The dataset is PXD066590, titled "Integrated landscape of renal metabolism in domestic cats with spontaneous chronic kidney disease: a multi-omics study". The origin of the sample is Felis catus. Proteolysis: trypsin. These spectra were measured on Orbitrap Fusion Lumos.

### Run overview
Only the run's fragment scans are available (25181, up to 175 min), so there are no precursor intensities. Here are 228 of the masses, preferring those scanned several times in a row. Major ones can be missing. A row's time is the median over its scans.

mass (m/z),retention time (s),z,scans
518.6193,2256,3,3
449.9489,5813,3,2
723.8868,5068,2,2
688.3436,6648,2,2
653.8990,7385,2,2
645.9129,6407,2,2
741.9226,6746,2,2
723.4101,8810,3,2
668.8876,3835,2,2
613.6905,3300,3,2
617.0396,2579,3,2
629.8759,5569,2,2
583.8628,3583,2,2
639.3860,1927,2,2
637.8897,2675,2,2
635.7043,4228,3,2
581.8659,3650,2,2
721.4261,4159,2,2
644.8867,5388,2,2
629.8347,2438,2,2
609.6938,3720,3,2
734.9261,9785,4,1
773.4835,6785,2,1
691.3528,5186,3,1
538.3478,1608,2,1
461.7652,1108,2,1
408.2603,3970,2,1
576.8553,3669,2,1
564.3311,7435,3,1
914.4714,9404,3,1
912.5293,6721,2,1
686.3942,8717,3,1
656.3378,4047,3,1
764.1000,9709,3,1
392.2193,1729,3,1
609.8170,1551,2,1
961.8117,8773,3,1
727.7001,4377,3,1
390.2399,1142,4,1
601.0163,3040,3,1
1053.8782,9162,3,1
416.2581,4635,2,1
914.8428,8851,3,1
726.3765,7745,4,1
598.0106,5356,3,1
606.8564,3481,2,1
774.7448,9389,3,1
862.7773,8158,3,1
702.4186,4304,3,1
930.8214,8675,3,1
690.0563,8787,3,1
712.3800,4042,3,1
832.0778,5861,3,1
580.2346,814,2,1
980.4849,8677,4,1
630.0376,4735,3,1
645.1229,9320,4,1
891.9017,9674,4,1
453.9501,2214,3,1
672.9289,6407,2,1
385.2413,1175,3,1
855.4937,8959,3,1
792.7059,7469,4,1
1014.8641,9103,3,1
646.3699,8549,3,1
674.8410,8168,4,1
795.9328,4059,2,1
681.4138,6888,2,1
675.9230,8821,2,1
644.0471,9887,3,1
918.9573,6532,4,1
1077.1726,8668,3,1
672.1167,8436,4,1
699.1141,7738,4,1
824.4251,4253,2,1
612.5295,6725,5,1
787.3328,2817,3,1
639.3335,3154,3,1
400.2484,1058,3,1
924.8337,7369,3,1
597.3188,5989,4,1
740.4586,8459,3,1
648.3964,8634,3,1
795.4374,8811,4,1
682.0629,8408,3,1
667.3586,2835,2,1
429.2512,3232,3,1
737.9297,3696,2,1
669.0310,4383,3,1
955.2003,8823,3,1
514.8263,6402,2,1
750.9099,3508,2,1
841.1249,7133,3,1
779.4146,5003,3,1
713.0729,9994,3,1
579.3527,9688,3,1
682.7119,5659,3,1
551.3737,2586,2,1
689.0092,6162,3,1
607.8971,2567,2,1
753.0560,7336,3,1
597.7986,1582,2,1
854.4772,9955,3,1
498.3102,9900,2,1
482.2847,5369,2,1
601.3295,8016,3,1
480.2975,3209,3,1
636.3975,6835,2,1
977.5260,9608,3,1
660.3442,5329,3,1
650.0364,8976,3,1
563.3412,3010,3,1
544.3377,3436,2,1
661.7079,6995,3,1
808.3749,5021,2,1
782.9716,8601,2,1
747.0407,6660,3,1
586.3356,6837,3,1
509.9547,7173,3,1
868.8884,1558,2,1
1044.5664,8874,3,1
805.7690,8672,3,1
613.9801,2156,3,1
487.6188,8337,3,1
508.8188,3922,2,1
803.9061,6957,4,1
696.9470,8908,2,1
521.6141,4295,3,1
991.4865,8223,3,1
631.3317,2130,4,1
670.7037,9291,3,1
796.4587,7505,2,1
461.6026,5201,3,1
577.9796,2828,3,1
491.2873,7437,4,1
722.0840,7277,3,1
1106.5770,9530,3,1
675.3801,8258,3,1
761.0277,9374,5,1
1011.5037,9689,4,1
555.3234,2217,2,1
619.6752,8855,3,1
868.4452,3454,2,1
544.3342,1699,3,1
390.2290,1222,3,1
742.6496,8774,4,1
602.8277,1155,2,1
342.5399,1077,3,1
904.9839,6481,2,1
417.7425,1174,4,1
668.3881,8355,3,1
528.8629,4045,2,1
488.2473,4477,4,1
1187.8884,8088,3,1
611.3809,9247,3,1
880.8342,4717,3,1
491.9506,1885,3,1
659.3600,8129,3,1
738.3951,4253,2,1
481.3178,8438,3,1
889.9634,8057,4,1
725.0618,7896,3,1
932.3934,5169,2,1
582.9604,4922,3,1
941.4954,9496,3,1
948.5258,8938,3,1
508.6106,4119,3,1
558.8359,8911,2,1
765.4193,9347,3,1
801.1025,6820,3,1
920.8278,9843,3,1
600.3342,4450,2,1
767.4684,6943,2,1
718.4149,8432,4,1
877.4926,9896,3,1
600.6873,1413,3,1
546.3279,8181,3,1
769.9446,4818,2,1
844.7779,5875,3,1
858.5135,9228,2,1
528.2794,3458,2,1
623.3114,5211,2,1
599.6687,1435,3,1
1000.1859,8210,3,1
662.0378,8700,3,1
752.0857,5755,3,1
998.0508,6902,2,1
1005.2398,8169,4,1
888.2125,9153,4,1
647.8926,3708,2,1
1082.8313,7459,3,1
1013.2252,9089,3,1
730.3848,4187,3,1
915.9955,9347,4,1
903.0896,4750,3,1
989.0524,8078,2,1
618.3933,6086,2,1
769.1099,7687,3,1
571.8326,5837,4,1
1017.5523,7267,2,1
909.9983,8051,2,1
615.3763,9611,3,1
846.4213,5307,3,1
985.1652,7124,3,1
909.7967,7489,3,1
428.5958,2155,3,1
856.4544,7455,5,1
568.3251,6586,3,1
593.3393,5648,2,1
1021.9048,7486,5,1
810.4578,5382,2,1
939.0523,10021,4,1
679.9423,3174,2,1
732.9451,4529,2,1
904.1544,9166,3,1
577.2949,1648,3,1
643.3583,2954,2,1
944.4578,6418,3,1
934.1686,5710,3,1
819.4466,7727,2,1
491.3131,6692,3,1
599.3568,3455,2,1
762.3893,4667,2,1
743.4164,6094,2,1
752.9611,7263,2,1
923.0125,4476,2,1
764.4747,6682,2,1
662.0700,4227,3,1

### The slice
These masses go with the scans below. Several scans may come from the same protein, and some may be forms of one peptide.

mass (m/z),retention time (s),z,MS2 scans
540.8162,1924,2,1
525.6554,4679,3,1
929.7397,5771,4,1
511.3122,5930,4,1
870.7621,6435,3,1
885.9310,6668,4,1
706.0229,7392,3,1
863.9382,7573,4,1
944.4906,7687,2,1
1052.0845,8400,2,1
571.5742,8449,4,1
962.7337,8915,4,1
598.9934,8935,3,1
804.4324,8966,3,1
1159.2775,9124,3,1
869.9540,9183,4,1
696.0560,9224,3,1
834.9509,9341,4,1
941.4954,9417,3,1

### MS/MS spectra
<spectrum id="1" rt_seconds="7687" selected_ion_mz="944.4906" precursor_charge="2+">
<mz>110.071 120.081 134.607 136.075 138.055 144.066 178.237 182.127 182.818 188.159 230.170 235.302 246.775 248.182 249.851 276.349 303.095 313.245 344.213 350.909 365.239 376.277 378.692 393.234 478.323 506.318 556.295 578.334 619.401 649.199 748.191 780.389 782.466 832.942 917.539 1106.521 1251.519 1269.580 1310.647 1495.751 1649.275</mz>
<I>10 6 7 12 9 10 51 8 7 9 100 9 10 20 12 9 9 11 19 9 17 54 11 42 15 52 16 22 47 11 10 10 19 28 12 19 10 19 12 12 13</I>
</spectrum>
Fragment matches:
* 376.277 = y1
* 578.334 = y3
* 780.389 = y5
* 1106.521 = y7
* 1269.580 = y8
* 1495.751 = y10
* 393.234 = b1
* 506.318 = b2
* 619.401 = b3
* 782.466 = b4
* 1310.647 = b8
* 365.239 = a1
* 478.323 = a2
* 136.075 = immonium Y
* 230.170 = intact tag
Leading candidate: [TMT6plex]-YLLYYYSDSDK[TMT6plex] (0.99)

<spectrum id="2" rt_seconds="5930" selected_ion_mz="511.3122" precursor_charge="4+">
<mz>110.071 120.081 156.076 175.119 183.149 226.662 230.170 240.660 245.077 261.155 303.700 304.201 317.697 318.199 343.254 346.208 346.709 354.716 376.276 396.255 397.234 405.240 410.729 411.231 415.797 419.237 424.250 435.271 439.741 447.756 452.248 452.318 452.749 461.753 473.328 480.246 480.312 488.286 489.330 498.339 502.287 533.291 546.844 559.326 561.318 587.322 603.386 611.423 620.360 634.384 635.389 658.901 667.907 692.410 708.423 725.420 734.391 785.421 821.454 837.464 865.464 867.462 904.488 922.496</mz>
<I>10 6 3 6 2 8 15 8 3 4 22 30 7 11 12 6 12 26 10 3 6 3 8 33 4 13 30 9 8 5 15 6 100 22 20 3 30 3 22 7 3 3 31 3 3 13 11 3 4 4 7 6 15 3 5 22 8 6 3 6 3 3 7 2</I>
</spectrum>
Fragment matches:
* 376.276 = y1
* 473.328 = y2
* 415.797 = y3++
* 489.330 = y4++
* 546.844 = y5++
* 603.386 = y6++
* 667.907 = y7++
* 725.420 = y8++
* 343.254 = b1
* 480.312 = b2
* 240.660 = b2++
* 708.423 = b4
* 354.716 = b4++
* 837.464 = b5
* 419.237 = b5++
* 533.291 = b7++
* 658.901 = y7-H2O++
* 452.318 = a2
* 620.360 = DFK[TMT6plex] internal
* 110.071 = immonium H
* 120.081 = immonium F
* 230.170 = intact tag
Leading candidate: [TMT6plex]-LHIDEIDFK[TMT6plex]PK[TMT6plex] (0.99)

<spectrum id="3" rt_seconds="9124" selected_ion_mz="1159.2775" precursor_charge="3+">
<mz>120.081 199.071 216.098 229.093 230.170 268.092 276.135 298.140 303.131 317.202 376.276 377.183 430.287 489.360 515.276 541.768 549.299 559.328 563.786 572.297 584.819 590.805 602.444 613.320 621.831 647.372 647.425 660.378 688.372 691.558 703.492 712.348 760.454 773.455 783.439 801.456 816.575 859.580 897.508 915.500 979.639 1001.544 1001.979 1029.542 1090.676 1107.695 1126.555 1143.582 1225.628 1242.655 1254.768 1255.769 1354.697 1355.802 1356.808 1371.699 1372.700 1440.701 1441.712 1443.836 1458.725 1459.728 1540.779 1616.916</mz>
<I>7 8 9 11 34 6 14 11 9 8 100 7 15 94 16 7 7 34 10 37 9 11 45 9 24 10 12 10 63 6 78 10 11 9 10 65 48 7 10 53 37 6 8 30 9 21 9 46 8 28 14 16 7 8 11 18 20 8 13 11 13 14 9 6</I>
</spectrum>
Fragment matches:
* 376.276 = y1
* 489.360 = y2
* 602.444 = y3
* 703.492 = y4
* 816.575 = y5
* 979.639 = y6
* 1107.695 = y7
* 1254.768 = y8
* 1355.802 = y9
* 1616.916 = y12
* 317.202 = b1
* 430.287 = b2
* 559.328 = b3
* 688.372 = b4
* 801.456 = b5
* 915.500 = b6
* 1029.542 = b7
* 1143.582 = b8
* 1242.655 = b9
* 1371.699 = b10
* 1458.725 = b11
* 1090.676 = y7-NH3
* 783.439 = b5-H2O
* 1126.555 = b8-NH3
* 1225.628 = b9-NH3
* 1441.712 = b11-NH3
* 1540.779 = b12-NH3
* 660.378 = a4
* 1001.544 = a7
* 216.098 = SQ internal
* 229.093 = NN internal
* 276.135 = FQ internal
* 303.131 = SQS internal
* 377.183 = TFQ internal
* 120.081 = immonium F
* 230.170 = intact tag
* 1255.769 = y8 iso1
* 1356.808 = y9 iso1
* 1372.700 = b10 iso1
* 1459.728 = b11 iso1
Leading candidate: [TMT6plex]-SIEELNNNVESVSQSSSSTFQYITLLK[TMT6plex] (0.99)

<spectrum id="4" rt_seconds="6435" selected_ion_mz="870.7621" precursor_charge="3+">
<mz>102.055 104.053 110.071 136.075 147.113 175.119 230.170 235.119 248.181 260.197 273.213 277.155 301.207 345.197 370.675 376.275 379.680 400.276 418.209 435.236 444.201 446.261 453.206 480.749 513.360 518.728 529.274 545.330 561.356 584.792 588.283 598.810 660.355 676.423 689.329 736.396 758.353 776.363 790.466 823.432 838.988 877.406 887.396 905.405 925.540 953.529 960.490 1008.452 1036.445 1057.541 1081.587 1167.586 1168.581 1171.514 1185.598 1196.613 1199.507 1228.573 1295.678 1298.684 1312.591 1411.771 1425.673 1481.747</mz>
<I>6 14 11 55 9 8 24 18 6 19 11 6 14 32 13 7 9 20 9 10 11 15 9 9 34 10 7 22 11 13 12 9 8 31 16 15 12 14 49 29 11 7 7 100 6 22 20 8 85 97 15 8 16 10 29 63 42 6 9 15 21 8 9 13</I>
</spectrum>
Fragment matches:
* 175.119 = y1
* 435.236 = y3
* 736.396 = y6
* 823.432 = y7
* 960.490 = y8
* 480.749 = y8++
* 1057.541 = y9
* 529.274 = y9++
* 1185.598 = y10
* 1298.684 = y11
* 1411.771 = y12
* 345.197 = b1
* 588.283 = b4
* 689.329 = b5
* 776.363 = b6
* 905.405 = b7
* 1036.445 = b8
* 1199.507 = b9
* 1312.591 = b10
* 1425.673 = b11
* 418.209 = y3-NH3
* 1167.586 = y10-H2O
* 1168.581 = y10-NH3
* 584.792 = y10-NH3++
* 758.353 = b6-H2O
* 887.396 = b7-H2O
* 877.406 = a7
* 1008.452 = a8
* 1171.514 = a9
* 235.119 = PH internal
* 277.155 = YL internal
* 102.055 = immonium E
* 104.053 = immonium M
* 110.071 = immonium H
* 136.075 = immonium Y
* 230.170 = intact tag
Leading candidate: [TMT6plex]-N[Deamidated]GGETSEMYLIQPHSSITPYR (0.99)

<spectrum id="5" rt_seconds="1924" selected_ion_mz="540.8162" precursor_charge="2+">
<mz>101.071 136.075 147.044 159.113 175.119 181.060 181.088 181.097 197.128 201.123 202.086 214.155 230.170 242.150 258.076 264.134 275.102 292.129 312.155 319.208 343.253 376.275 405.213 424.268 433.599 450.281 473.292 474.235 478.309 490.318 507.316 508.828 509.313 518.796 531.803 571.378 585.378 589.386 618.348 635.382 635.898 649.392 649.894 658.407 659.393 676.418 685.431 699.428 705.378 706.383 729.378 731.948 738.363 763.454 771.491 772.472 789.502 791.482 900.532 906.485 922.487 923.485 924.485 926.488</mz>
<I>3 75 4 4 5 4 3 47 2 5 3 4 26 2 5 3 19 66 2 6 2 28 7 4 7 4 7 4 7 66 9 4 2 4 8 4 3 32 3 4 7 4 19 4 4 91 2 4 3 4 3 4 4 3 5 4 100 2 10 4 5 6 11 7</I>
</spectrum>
Fragment matches:
* 376.275 = y1
* 490.318 = y2
* 589.386 = y3
* 676.418 = y4
* 789.502 = y5
* 292.129 = b2
* 405.213 = b3
* 473.292 = y2-NH3
* 571.378 = y3-H2O
* 658.407 = y4-H2O
* 659.393 = y4-NH3
* 771.491 = y5-H2O
* 772.472 = y5-NH3
* 900.532 = y6-NH3
* 450.281 = y6-H2O++
* 275.102 = b2-NH3
* 474.235 = b4-H2O
* 264.134 = a2
* 201.123 = LS internal
* 214.155 = QL-CO internal
* 242.150 = QL internal
* 101.071 = immonium Q
* 136.075 = immonium Y
* 230.170 = intact tag
Leading candidate: YQLSVNK[TMT6plex] (0.99)

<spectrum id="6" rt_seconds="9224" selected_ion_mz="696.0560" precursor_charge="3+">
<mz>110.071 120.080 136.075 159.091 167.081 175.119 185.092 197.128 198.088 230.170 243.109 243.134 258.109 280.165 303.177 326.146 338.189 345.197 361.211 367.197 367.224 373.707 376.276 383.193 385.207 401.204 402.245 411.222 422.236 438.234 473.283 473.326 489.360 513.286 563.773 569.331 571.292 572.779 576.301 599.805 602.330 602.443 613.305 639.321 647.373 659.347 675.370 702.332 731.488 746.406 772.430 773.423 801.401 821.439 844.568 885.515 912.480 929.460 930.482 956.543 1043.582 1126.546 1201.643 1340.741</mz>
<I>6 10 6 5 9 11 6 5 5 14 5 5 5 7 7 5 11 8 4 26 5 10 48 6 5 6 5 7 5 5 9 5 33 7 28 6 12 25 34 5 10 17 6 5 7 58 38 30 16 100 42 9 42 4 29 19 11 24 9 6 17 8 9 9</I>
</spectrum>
Fragment matches:
* 175.119 = y1
* 303.177 = y3
* 402.245 = y4
* 473.283 = y5
* 602.330 = y6
* 659.347 = y7
* 772.430 = y8
* 885.515 = y9
* 1340.741 = y14
* 361.211 = b1
* 576.301 = b3
* 675.370 = b4
* 746.406 = b5
* 1043.582 = b8
* 1201.643 = b10
* 513.286 = y11-H2O++
* 912.480 = b7-H2O
* 647.373 = a4
* 167.081 = PS-H2O internal
* 185.092 = PS internal
* 258.109 = GEA internal
* 385.207 = PSLS internal
* 569.331 = PSLSAL internal
* 230.170 = intact tag
Leading candidate: [TMT6plex]-MSQVAPSLSALIGEAVGAR (0.99)
Apparently also in the isolation window: [TMT6plex]-DPEMVQNTVLELIK[TMT6plex] [z=3] - y1 376.276, y2 489.360, b3 571.292, y3 602.443, b4 702.332, y4 731.488, b5 801.401, y5 844.568, b6 929.460

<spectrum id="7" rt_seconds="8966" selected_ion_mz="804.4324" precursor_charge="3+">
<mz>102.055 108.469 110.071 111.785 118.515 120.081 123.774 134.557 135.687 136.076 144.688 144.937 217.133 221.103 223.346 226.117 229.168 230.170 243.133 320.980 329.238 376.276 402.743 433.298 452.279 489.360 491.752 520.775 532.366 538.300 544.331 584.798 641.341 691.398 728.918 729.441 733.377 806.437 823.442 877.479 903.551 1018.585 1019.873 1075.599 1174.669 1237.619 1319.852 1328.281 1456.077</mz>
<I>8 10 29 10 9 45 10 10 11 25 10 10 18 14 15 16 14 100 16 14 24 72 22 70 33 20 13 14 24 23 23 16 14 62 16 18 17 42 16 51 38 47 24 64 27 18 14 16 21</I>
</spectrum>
Fragment matches:
* 376.276 = y1
* 433.298 = y2
* 532.366 = y3
* 806.437 = y5
* 877.479 = y6
* 1237.619 = y9
* 329.238 = b1
* 544.331 = b3
* 691.398 = b4
* 903.551 = b6
* 1018.585 = b7
* 1075.599 = b8
* 1174.669 = b9
* 120.081 = immonium F
* 230.170 = intact tag
Leading candidate: [TMT6plex]-VSQFLVDGVC[Carbamidomethyl]TVANC[Carbamidomethyl]VGK[TMT6plex] (0.99)

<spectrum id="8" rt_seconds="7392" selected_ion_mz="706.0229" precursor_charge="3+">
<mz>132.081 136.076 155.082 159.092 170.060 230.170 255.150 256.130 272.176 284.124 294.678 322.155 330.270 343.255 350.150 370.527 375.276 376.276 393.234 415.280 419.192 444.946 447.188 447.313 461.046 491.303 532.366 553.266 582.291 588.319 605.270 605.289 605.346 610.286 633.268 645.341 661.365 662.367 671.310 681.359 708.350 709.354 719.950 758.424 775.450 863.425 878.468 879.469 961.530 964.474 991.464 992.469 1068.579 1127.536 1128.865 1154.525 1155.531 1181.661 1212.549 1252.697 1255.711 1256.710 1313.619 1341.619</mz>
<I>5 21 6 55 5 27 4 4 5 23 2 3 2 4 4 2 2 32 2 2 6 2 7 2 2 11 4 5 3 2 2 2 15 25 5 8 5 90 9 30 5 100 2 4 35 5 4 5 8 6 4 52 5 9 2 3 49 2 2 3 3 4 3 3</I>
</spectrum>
Fragment matches:
* 376.276 = y1
* 491.303 = y2
* 605.346 = y3
* 662.367 = y4
* 775.450 = y5
* 961.530 = y6
* 393.234 = b1
* 553.266 = b2
* 610.286 = b3
* 709.354 = b4
* 863.425 = b6
* 992.469 = b7
* 1155.531 = b8
* 1341.619 = b9
* 588.319 = y3-NH3
* 645.341 = y4-NH3
* 758.424 = y5-NH3
* 582.291 = a3
* 681.359 = a4
* 964.474 = a7
* 1127.536 = a8
* 1313.619 = a9
* 155.082 = PG internal
* 284.124 = PGE internal
* 322.155 = YW-CO internal
* 350.150 = YW internal
* 447.188 = PGEY internal
* 633.268 = PGEYW internal
* 136.076 = immonium Y
* 159.092 = immonium W
* 230.170 = intact tag
Leading candidate: [TMT6plex]-YC[Carbamidomethyl]GVPGEYWLGNDK[TMT6plex] (0.99)

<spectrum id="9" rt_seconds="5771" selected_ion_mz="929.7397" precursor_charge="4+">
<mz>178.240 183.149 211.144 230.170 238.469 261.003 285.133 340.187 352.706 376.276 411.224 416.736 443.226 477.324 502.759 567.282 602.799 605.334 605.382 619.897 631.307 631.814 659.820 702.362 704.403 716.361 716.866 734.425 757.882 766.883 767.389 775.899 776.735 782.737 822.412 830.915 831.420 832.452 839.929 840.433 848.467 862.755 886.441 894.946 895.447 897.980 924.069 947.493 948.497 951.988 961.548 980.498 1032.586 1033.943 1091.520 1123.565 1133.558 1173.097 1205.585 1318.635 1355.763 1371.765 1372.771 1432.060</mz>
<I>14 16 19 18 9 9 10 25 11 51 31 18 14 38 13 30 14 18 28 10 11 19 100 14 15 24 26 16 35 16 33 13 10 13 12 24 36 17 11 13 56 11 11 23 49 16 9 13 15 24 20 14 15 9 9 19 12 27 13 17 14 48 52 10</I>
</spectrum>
Fragment matches:
* 376.276 = y1
* 477.324 = y2
* 605.382 = y3
* 734.425 = y4
* 848.467 = y5
* 961.548 = y6
* 1032.586 = y7
* 1371.765 = y10
* 605.334 = b3
* 704.403 = b4
* 352.706 = b4++
* 832.452 = b5
* 416.736 = b5++
* 947.493 = b6
* 502.759 = b7++
* 1133.558 = b8
* 567.282 = b8++
* 602.799 = b9++
* 631.307 = b10++
* 1318.635 = b11
* 659.820 = b11++
* 716.361 = b12++
* 766.883 = b13++
* 830.915 = b14++
* 895.447 = b15++
* 951.988 = b16++
* 980.498 = b17++
* 1123.565 = b20++
* 1173.097 = b21++
* 757.882 = b13-H2O++
* 822.412 = b14-NH3++
* 886.441 = b15-H2O++
* 183.149 = PL-CO internal
* 211.144 = PL internal
* 340.187 = PLE internal
* 411.224 = PLEA internal
* 230.170 = intact tag
* 716.866 = b12++ iso1
* 831.420 = b14++ iso1
* 948.497 = b6 iso1
* 1372.771 = y10 iso1
Leading candidate: [TMT6plex]-HTHVQDGEAGGITQQ[Deamidated]IGATNVPLEAINEQTK[TMT6plex] (0.65); [TMT6plex]-HTHVQDGEAGGITQ[Deamidated]QIGATNVPLEAINEQTK[TMT6plex] (0.20); [TMT6plex]-HTHVQDGEAGGITQQIGATN[Deamidated]VPLEAINEQTK[TMT6plex] (0.10)
The doubt is over which residue is modified.

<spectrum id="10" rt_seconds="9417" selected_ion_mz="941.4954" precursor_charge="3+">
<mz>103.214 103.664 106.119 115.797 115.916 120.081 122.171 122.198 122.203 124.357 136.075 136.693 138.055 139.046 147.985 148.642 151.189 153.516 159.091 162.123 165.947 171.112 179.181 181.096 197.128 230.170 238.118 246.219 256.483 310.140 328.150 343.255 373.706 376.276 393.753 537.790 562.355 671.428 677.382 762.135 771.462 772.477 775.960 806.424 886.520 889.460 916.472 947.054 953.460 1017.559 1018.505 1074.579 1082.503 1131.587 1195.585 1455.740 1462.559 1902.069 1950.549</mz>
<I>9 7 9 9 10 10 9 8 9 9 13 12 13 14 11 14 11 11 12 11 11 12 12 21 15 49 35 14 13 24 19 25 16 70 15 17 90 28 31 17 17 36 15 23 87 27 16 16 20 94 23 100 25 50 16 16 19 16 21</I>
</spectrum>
Fragment matches:
* 376.276 = y1
* 562.355 = y2
* 677.382 = y3
* 806.424 = y4
* 953.460 = y5
* 1082.503 = y6
* 1195.585 = y7
* 343.255 = b1
* 671.428 = b4
* 772.477 = b5
* 886.520 = b6
* 1017.559 = b7
* 1074.579 = b8
* 889.460 = y5-CH4SO
* 1018.505 = y6-CH4SO
* 1131.587 = y7-CH4SO
* 310.140 = PTE-H2O internal
* 328.150 = PTE internal
* 159.091 = immonium W
* 230.170 = intact tag
Leading candidate: [TMT6plex]-ISQLTNMGPTELLIEM[Oxidation]EDWK[TMT6plex] (0.99)

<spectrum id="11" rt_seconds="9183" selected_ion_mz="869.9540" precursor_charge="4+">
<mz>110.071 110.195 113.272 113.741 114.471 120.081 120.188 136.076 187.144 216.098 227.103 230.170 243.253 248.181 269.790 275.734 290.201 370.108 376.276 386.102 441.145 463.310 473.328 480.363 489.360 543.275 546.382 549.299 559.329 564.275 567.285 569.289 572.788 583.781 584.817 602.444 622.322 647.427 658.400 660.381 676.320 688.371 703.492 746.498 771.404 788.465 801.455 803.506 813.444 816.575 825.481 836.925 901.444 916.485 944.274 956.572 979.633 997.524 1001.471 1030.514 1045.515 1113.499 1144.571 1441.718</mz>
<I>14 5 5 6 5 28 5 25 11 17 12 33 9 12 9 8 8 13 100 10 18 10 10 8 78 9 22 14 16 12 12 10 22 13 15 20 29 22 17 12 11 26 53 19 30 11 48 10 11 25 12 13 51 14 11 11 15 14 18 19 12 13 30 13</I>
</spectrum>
Relative to scan 3, this peptide measures about 0.98 Da heavier. Recurring here: scan 3's b4, b5, y1, y2, y3, y4, y5 and y6. Shifted by that mass: scan 3's b6 to 916.485, b8 to 1144.571.
Fragment matches:
* 376.276 = y1
* 489.360 = y2
* 602.444 = y3
* 703.492 = y4
* 816.575 = y5
* 979.633 = y6
* 559.329 = b3
* 688.371 = b4
* 801.455 = b5
* 916.485 = b6
* 1144.571 = b8
* 660.381 = a4
* 216.098 = SQ internal
* 120.081 = immonium F
* 136.076 = immonium Y
* 230.170 = intact tag
Leading candidate: [TMT6plex]-SIEELN[Deamidated]NNVESVSQSSSSTFQYITLLK[TMT6plex] (0.85)

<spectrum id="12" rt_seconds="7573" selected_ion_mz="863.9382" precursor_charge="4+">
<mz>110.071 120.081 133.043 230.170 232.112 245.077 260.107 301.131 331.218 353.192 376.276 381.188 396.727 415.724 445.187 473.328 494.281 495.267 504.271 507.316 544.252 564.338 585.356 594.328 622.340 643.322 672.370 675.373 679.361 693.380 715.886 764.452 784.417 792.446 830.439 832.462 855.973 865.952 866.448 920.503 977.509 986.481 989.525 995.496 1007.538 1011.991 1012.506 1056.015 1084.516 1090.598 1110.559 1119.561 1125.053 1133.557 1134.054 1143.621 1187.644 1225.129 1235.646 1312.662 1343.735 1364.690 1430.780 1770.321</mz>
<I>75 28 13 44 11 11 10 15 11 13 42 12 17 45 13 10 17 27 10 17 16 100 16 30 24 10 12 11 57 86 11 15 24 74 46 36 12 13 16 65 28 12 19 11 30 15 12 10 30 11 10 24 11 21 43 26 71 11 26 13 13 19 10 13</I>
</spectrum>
Fragment matches:
* 376.276 = y1
* 507.316 = y2
* 564.338 = y3
* 693.380 = y4
* 830.439 = y5
* 415.724 = y5++
* 977.509 = y6
* 1090.598 = y7
* 1187.644 = y8
* 594.328 = y8++
* 1343.735 = y10
* 672.370 = y10++
* 715.886 = y11++
* 784.417 = y12++
* 865.952 = y13++
* 995.496 = y15++
* 331.218 = b1
* 494.281 = b2
* 622.340 = b3
* 679.361 = b4
* 792.446 = b5
* 920.503 = b6
* 1007.538 = b7
* 1235.646 = b9
* 1364.690 = b10
* 1011.991 = b15++
* 1133.557 = b18++
* 675.373 = y4-H2O
* 989.525 = b7-H2O
* 764.452 = a5
* 232.112 = VC[Carbamidomethyl]-CO internal
* 245.077 = DE internal
* 260.107 = VC[Carbamidomethyl] internal
* 301.131 = YH internal
* 381.188 = HSGV internal
* 110.071 = immonium H
* 120.081 = immonium F
* 133.043 = immonium C(cam)
* 230.170 = intact tag
* 866.448 = y13++ iso1
* 1134.054 = b18++ iso1
Leading candidate: [TMT6plex]-TYQGLQSLDEVC[Carbamidomethyl]VYHSGVPIFHEGMK[TMT6plex] (0.99)

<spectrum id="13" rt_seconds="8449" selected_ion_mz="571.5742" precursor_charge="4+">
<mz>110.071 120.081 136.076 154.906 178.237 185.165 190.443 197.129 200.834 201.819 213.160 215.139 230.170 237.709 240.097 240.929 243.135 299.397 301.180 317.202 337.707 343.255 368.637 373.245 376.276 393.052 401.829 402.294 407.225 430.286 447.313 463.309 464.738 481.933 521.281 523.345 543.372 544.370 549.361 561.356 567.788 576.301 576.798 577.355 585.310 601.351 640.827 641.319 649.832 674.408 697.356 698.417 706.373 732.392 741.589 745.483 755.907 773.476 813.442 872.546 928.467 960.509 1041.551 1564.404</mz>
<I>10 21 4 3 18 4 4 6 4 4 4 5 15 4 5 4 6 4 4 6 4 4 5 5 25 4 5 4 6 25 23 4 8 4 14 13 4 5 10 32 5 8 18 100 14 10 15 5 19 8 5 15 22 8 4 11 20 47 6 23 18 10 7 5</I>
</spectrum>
Fragment matches:
* 376.276 = y1
* 447.313 = y2
* 561.356 = y3
* 698.417 = y4
* 813.442 = y5
* 407.225 = y5++
* 928.467 = y6
* 464.738 = y6++
* 1041.551 = y7
* 521.281 = y7++
* 585.310 = y8++
* 649.832 = y9++
* 706.373 = y10++
* 755.907 = y11++
* 317.202 = b1
* 430.286 = b2
* 577.355 = b3
* 674.408 = b4
* 773.476 = b5
* 872.546 = b6
* 576.301 = y8-H2O++
* 576.798 = y8-NH3++
* 640.827 = y9-H2O++
* 641.319 = y9-NH3++
* 402.294 = a2
* 549.361 = a3
* 745.483 = a5
* 185.165 = VL-CO internal
* 197.129 = PV internal
* 213.160 = VL internal
* 215.139 = LE-CO internal
* 243.135 = LE internal
* 110.071 = immonium H
* 120.081 = immonium F
* 230.170 = intact tag
Leading candidate: [TMT6plex]-SLFPVVLEQLDDHNAK[TMT6plex] (0.99)

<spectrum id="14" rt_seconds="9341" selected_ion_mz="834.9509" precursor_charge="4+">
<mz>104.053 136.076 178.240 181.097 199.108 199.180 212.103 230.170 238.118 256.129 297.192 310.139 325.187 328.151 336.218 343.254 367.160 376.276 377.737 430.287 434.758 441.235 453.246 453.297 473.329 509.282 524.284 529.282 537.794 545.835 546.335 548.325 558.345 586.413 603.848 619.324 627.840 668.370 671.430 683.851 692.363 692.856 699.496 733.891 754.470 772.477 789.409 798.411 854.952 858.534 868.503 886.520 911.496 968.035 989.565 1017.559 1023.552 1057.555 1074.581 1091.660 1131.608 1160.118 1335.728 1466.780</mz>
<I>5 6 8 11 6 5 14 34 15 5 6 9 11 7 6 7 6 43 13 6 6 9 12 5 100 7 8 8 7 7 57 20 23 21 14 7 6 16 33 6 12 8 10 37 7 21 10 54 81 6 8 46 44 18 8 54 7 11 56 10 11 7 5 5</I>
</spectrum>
Fragment matches:
* 376.276 = y1
* 548.325 = y3
* 453.297 = y4++
* 1091.660 = y5
* 546.335 = y5++
* 603.848 = y6++
* 1335.728 = y7
* 668.370 = y7++
* 1466.780 = y8
* 733.891 = y8++
* 798.411 = y9++
* 854.952 = y10++
* 911.496 = y11++
* 968.035 = y12++
* 1131.608 = y15++
* 1160.118 = y16++
* 343.254 = b1
* 430.287 = b2
* 558.345 = b3
* 671.430 = b4
* 772.477 = b5
* 886.520 = b6
* 1017.559 = b7
* 1074.581 = b8
* 789.409 = y9-H2O++
* 1023.552 = y13-H2O++
* 754.470 = b5-H2O
* 868.503 = b6-H2O
* 1057.555 = b8-NH3
* 989.565 = a7
* 181.097 = PT-H2O internal
* 199.108 = PT internal
* 238.118 = GPT-H2O internal
* 256.129 = GPT internal
* 310.139 = PTE-H2O internal
* 328.151 = PTE internal
* 441.235 = PTEL internal
* 104.053 = immonium M
* 230.170 = intact tag
Leading candidate: [TMT6plex]-ISQLTNMGPTELLIEMEDWK[TMT6plex]GDK[TMT6plex] selected as M+1 (0.99)

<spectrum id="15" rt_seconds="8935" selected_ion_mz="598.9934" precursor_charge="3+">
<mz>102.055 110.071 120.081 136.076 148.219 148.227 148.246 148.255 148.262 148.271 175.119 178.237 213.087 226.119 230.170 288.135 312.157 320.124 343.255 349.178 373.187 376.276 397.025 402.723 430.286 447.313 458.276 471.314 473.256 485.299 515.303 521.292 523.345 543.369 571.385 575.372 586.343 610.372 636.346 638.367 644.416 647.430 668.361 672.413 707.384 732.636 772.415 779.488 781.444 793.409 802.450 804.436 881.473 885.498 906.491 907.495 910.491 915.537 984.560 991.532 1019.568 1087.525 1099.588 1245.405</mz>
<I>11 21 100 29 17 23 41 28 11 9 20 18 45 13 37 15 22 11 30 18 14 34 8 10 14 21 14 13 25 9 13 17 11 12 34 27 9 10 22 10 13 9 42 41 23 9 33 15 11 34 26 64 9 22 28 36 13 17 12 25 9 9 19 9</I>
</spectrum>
Fragment matches:
* 175.119 = y1
* 636.346 = y5
* 707.384 = y6
* 804.436 = y7
* 402.723 = y7++
* 343.255 = b1
* 430.286 = b2
* 543.369 = b3
* 672.413 = b4
* 991.532 = b7
* 644.416 = a4
* 320.124 = FGD internal
* 102.055 = immonium E
* 120.081 = immonium F
* 230.170 = intact tag
Leading candidate: [TMT6plex]-LSLEFGDPANSLFR (0.99)

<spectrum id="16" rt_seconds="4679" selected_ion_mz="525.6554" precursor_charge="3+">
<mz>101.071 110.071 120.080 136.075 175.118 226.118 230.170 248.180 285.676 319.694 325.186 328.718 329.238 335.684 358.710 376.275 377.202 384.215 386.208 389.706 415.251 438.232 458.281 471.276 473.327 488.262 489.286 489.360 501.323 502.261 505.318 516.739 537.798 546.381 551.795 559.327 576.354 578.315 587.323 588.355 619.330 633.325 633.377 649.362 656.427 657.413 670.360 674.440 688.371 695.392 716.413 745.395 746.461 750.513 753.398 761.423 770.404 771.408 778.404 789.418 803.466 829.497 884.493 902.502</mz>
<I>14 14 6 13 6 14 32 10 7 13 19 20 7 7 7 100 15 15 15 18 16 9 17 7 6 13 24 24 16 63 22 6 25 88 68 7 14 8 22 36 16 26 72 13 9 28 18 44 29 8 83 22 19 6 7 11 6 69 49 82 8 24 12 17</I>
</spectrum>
Fragment matches:
* 376.275 = y1
* 505.318 = y2
* 576.354 = y3
* 633.377 = y4
* 746.461 = y5
* 489.286 = b3
* 588.355 = b4
* 716.413 = b5
* 829.497 = b6
* 559.327 = y3-NH3
* 471.276 = b3-H2O
* 101.071 = immonium Q
* 230.170 = intact tag
Leading candidate: [TMT6plex]-ASTVQILGAEK[TMT6plex] (0.99)

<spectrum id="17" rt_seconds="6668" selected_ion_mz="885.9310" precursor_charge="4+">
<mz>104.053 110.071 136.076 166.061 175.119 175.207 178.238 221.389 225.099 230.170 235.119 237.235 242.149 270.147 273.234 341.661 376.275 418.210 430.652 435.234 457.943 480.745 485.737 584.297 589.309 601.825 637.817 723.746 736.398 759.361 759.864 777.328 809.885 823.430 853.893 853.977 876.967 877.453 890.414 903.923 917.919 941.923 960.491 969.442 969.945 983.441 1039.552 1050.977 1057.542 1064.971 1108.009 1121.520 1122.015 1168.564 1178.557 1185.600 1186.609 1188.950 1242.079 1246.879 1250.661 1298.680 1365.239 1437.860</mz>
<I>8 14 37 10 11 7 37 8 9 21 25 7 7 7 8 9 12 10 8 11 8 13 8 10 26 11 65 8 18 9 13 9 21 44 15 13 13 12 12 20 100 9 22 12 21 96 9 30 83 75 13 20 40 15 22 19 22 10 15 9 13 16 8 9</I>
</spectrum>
Fragment matches:
* 175.119 = y1
* 435.234 = y3
* 736.398 = y6
* 823.430 = y7
* 960.491 = y8
* 480.745 = y8++
* 1057.542 = y9
* 1185.600 = y10
* 1298.680 = y11
* 777.328 = b4
* 890.414 = b5
* 637.817 = b8++
* 759.361 = b11++
* 809.885 = b12++
* 917.919 = b14++
* 983.441 = b15++
* 1064.971 = b16++
* 1121.520 = b17++
* 1242.079 = b19++
* 418.210 = y3-NH3
* 1168.564 = y10-NH3
* 584.297 = y10-H2O++
* 225.099 = HS internal
* 235.119 = PH internal
* 242.149 = IQ internal
* 104.053 = immonium M
* 110.071 = immonium H
* 136.076 = immonium Y
* 230.170 = intact tag
* 759.864 = b11++ iso1
* 1122.015 = b17++ iso1
* 1186.609 = y10 iso1
Leading candidate: [TMT6plex]-EC[Carbamidomethyl]EEIIRN[Deamidated]GGETSEMYLIQPHSSITPYR selected as M+1 (0.90)

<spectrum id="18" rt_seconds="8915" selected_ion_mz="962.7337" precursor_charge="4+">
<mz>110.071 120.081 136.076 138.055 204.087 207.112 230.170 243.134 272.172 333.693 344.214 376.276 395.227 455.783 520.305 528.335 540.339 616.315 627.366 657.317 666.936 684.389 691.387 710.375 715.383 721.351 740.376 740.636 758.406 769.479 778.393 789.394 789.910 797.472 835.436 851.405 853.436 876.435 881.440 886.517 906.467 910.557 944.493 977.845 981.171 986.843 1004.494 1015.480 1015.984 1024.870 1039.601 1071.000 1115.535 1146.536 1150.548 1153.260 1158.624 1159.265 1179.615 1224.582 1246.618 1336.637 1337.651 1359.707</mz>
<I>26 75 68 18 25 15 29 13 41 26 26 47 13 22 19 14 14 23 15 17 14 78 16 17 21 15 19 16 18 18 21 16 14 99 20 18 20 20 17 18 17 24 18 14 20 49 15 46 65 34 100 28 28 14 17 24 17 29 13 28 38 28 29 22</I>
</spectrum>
Fragment matches:
* 272.172 = y2
* 789.394 = y7
* 876.435 = y8
* 1004.494 = y9
* 1246.618 = y11
* 1359.707 = y12
* 1015.480 = y17++
* 1150.548 = y20++
* 344.214 = b1
* 540.339 = b3
* 627.366 = b4
* 684.389 = b5
* 797.472 = b6
* 910.557 = b7
* 1039.601 = b8
* 1115.535 = y10-H2O
* 740.376 = y13-NH3++
* 1071.000 = y18-NH3++
* 769.479 = a6
* 243.134 = LE internal
* 110.071 = immonium H
* 120.081 = immonium F
* 136.076 = immonium Y
* 230.170 = intact tag
* 1015.984 = y17++ iso1
Leading candidate: [TMT6plex]-NPVSGLLEYAQFAAQPC[Carbamidomethyl]EFHLLEQSGPPHEPR (0.90)

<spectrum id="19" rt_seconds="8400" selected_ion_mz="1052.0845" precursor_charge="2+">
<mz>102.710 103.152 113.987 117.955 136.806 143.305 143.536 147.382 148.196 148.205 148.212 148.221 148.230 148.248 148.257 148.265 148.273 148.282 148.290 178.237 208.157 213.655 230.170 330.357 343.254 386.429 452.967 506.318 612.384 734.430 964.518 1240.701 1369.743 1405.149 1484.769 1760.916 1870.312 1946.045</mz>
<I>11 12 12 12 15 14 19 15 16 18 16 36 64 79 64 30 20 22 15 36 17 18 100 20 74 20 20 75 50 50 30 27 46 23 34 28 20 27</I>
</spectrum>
Fragment matches:
* 612.384 = y5
* 1240.701 = y11
* 1369.743 = y12
* 1484.769 = y13
* 1760.916 = y15
* 343.254 = b1
* 506.318 = b2
* 734.430 = b4
* 964.518 = b6
* 230.170 = intact tag
Leading candidate: [TMT6plex]-LYIDETVNSNIPINLR (0.90)

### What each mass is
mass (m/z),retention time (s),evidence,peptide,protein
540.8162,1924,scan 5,YQLSVNK[TMT6plex],FGB
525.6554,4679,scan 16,[TMT6plex]-ASTVQILGAEK[TMT6plex],NOP56
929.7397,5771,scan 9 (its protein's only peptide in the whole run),[TMT6plex]-HTHVQDGEAGGITQQ[Deamidated]IGATNVPLEAINEQTK[TMT6plex] (site uncertain),EIF5B (rests on one peptide)
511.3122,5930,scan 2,[TMT6plex]-LHIDEIDFK[TMT6plex]PK[TMT6plex],VCAM1
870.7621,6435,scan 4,[TMT6plex]-N[Deamidated]GGETSEMYLIQPHSSITPYR,FGB
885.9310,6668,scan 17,[TMT6plex]-EC[Carbamidomethyl]EEIIRN[Deamidated]GGETSEMYLIQPHSSITPYR selected as M+1,FGB
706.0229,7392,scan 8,[TMT6plex]-YC[Carbamidomethyl]GVPGEYWLGNDK[TMT6plex],FGB
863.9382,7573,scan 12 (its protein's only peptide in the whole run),[TMT6plex]-TYQGLQSLDEVC[Carbamidomethyl]VYHSGVPIFHEGMK[TMT6plex],CHORDC1 (rests on one peptide)
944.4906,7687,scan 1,[TMT6plex]-YLLYYYSDSDK[TMT6plex],a variant or close relative of Ig lambda variable (A0A291NHA2)
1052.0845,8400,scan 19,[TMT6plex]-LYIDETVNSNIPINLR,FGB
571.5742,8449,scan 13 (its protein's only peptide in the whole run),[TMT6plex]-SLFPVVLEQLDDHNAK[TMT6plex],LAMA4 (rests on one peptide)
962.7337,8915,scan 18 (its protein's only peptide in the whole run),[TMT6plex]-NPVSGLLEYAQFAAQPC[Carbamidomethyl]EFHLLEQSGPPHEPR,ADAR (rests on one peptide)
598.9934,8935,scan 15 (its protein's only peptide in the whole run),[TMT6plex]-LSLEFGDPANSLFR,PDE12 (rests on one peptide)
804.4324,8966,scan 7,[TMT6plex]-VSQFLVDGVC[Carbamidomethyl]TVANC[Carbamidomethyl]VGK[TMT6plex],SPART
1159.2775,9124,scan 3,[TMT6plex]-SIEELNNNVESVSQSSSSTFQYITLLK[TMT6plex],FGB
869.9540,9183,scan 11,[TMT6plex]-SIEELN[Deamidated]NNVESVSQSSSSTFQYITLLK[TMT6plex],FGB
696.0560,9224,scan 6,[TMT6plex]-MSQVAPSLSALIGEAVGAR,NOP56
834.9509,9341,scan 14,[TMT6plex]-ISQLTNMGPTELLIEMEDWK[TMT6plex]GDK[TMT6plex] selected as M+1,FGB
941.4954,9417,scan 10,[TMT6plex]-ISQLTNMGPTELLIEM[Oxidation]EDWK[TMT6plex],FGB

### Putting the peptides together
- Scans 3, 4, 5, 8, 10, 11, 14, 17 and 19: 8 peptides of Fibrinogen beta chain (FGB, A0ABI7Z0Z5). These scans cover residues 166-192, 221-236, 280-307, 355-391 and 408-414 of its 531 residues.
- Scans 6 and 16: 2 peptides of Nucleolar protein 56 (NOP56, A0ABI7Z0S6). These scans cover residues 289-307 and 323-333 of its 597 residues.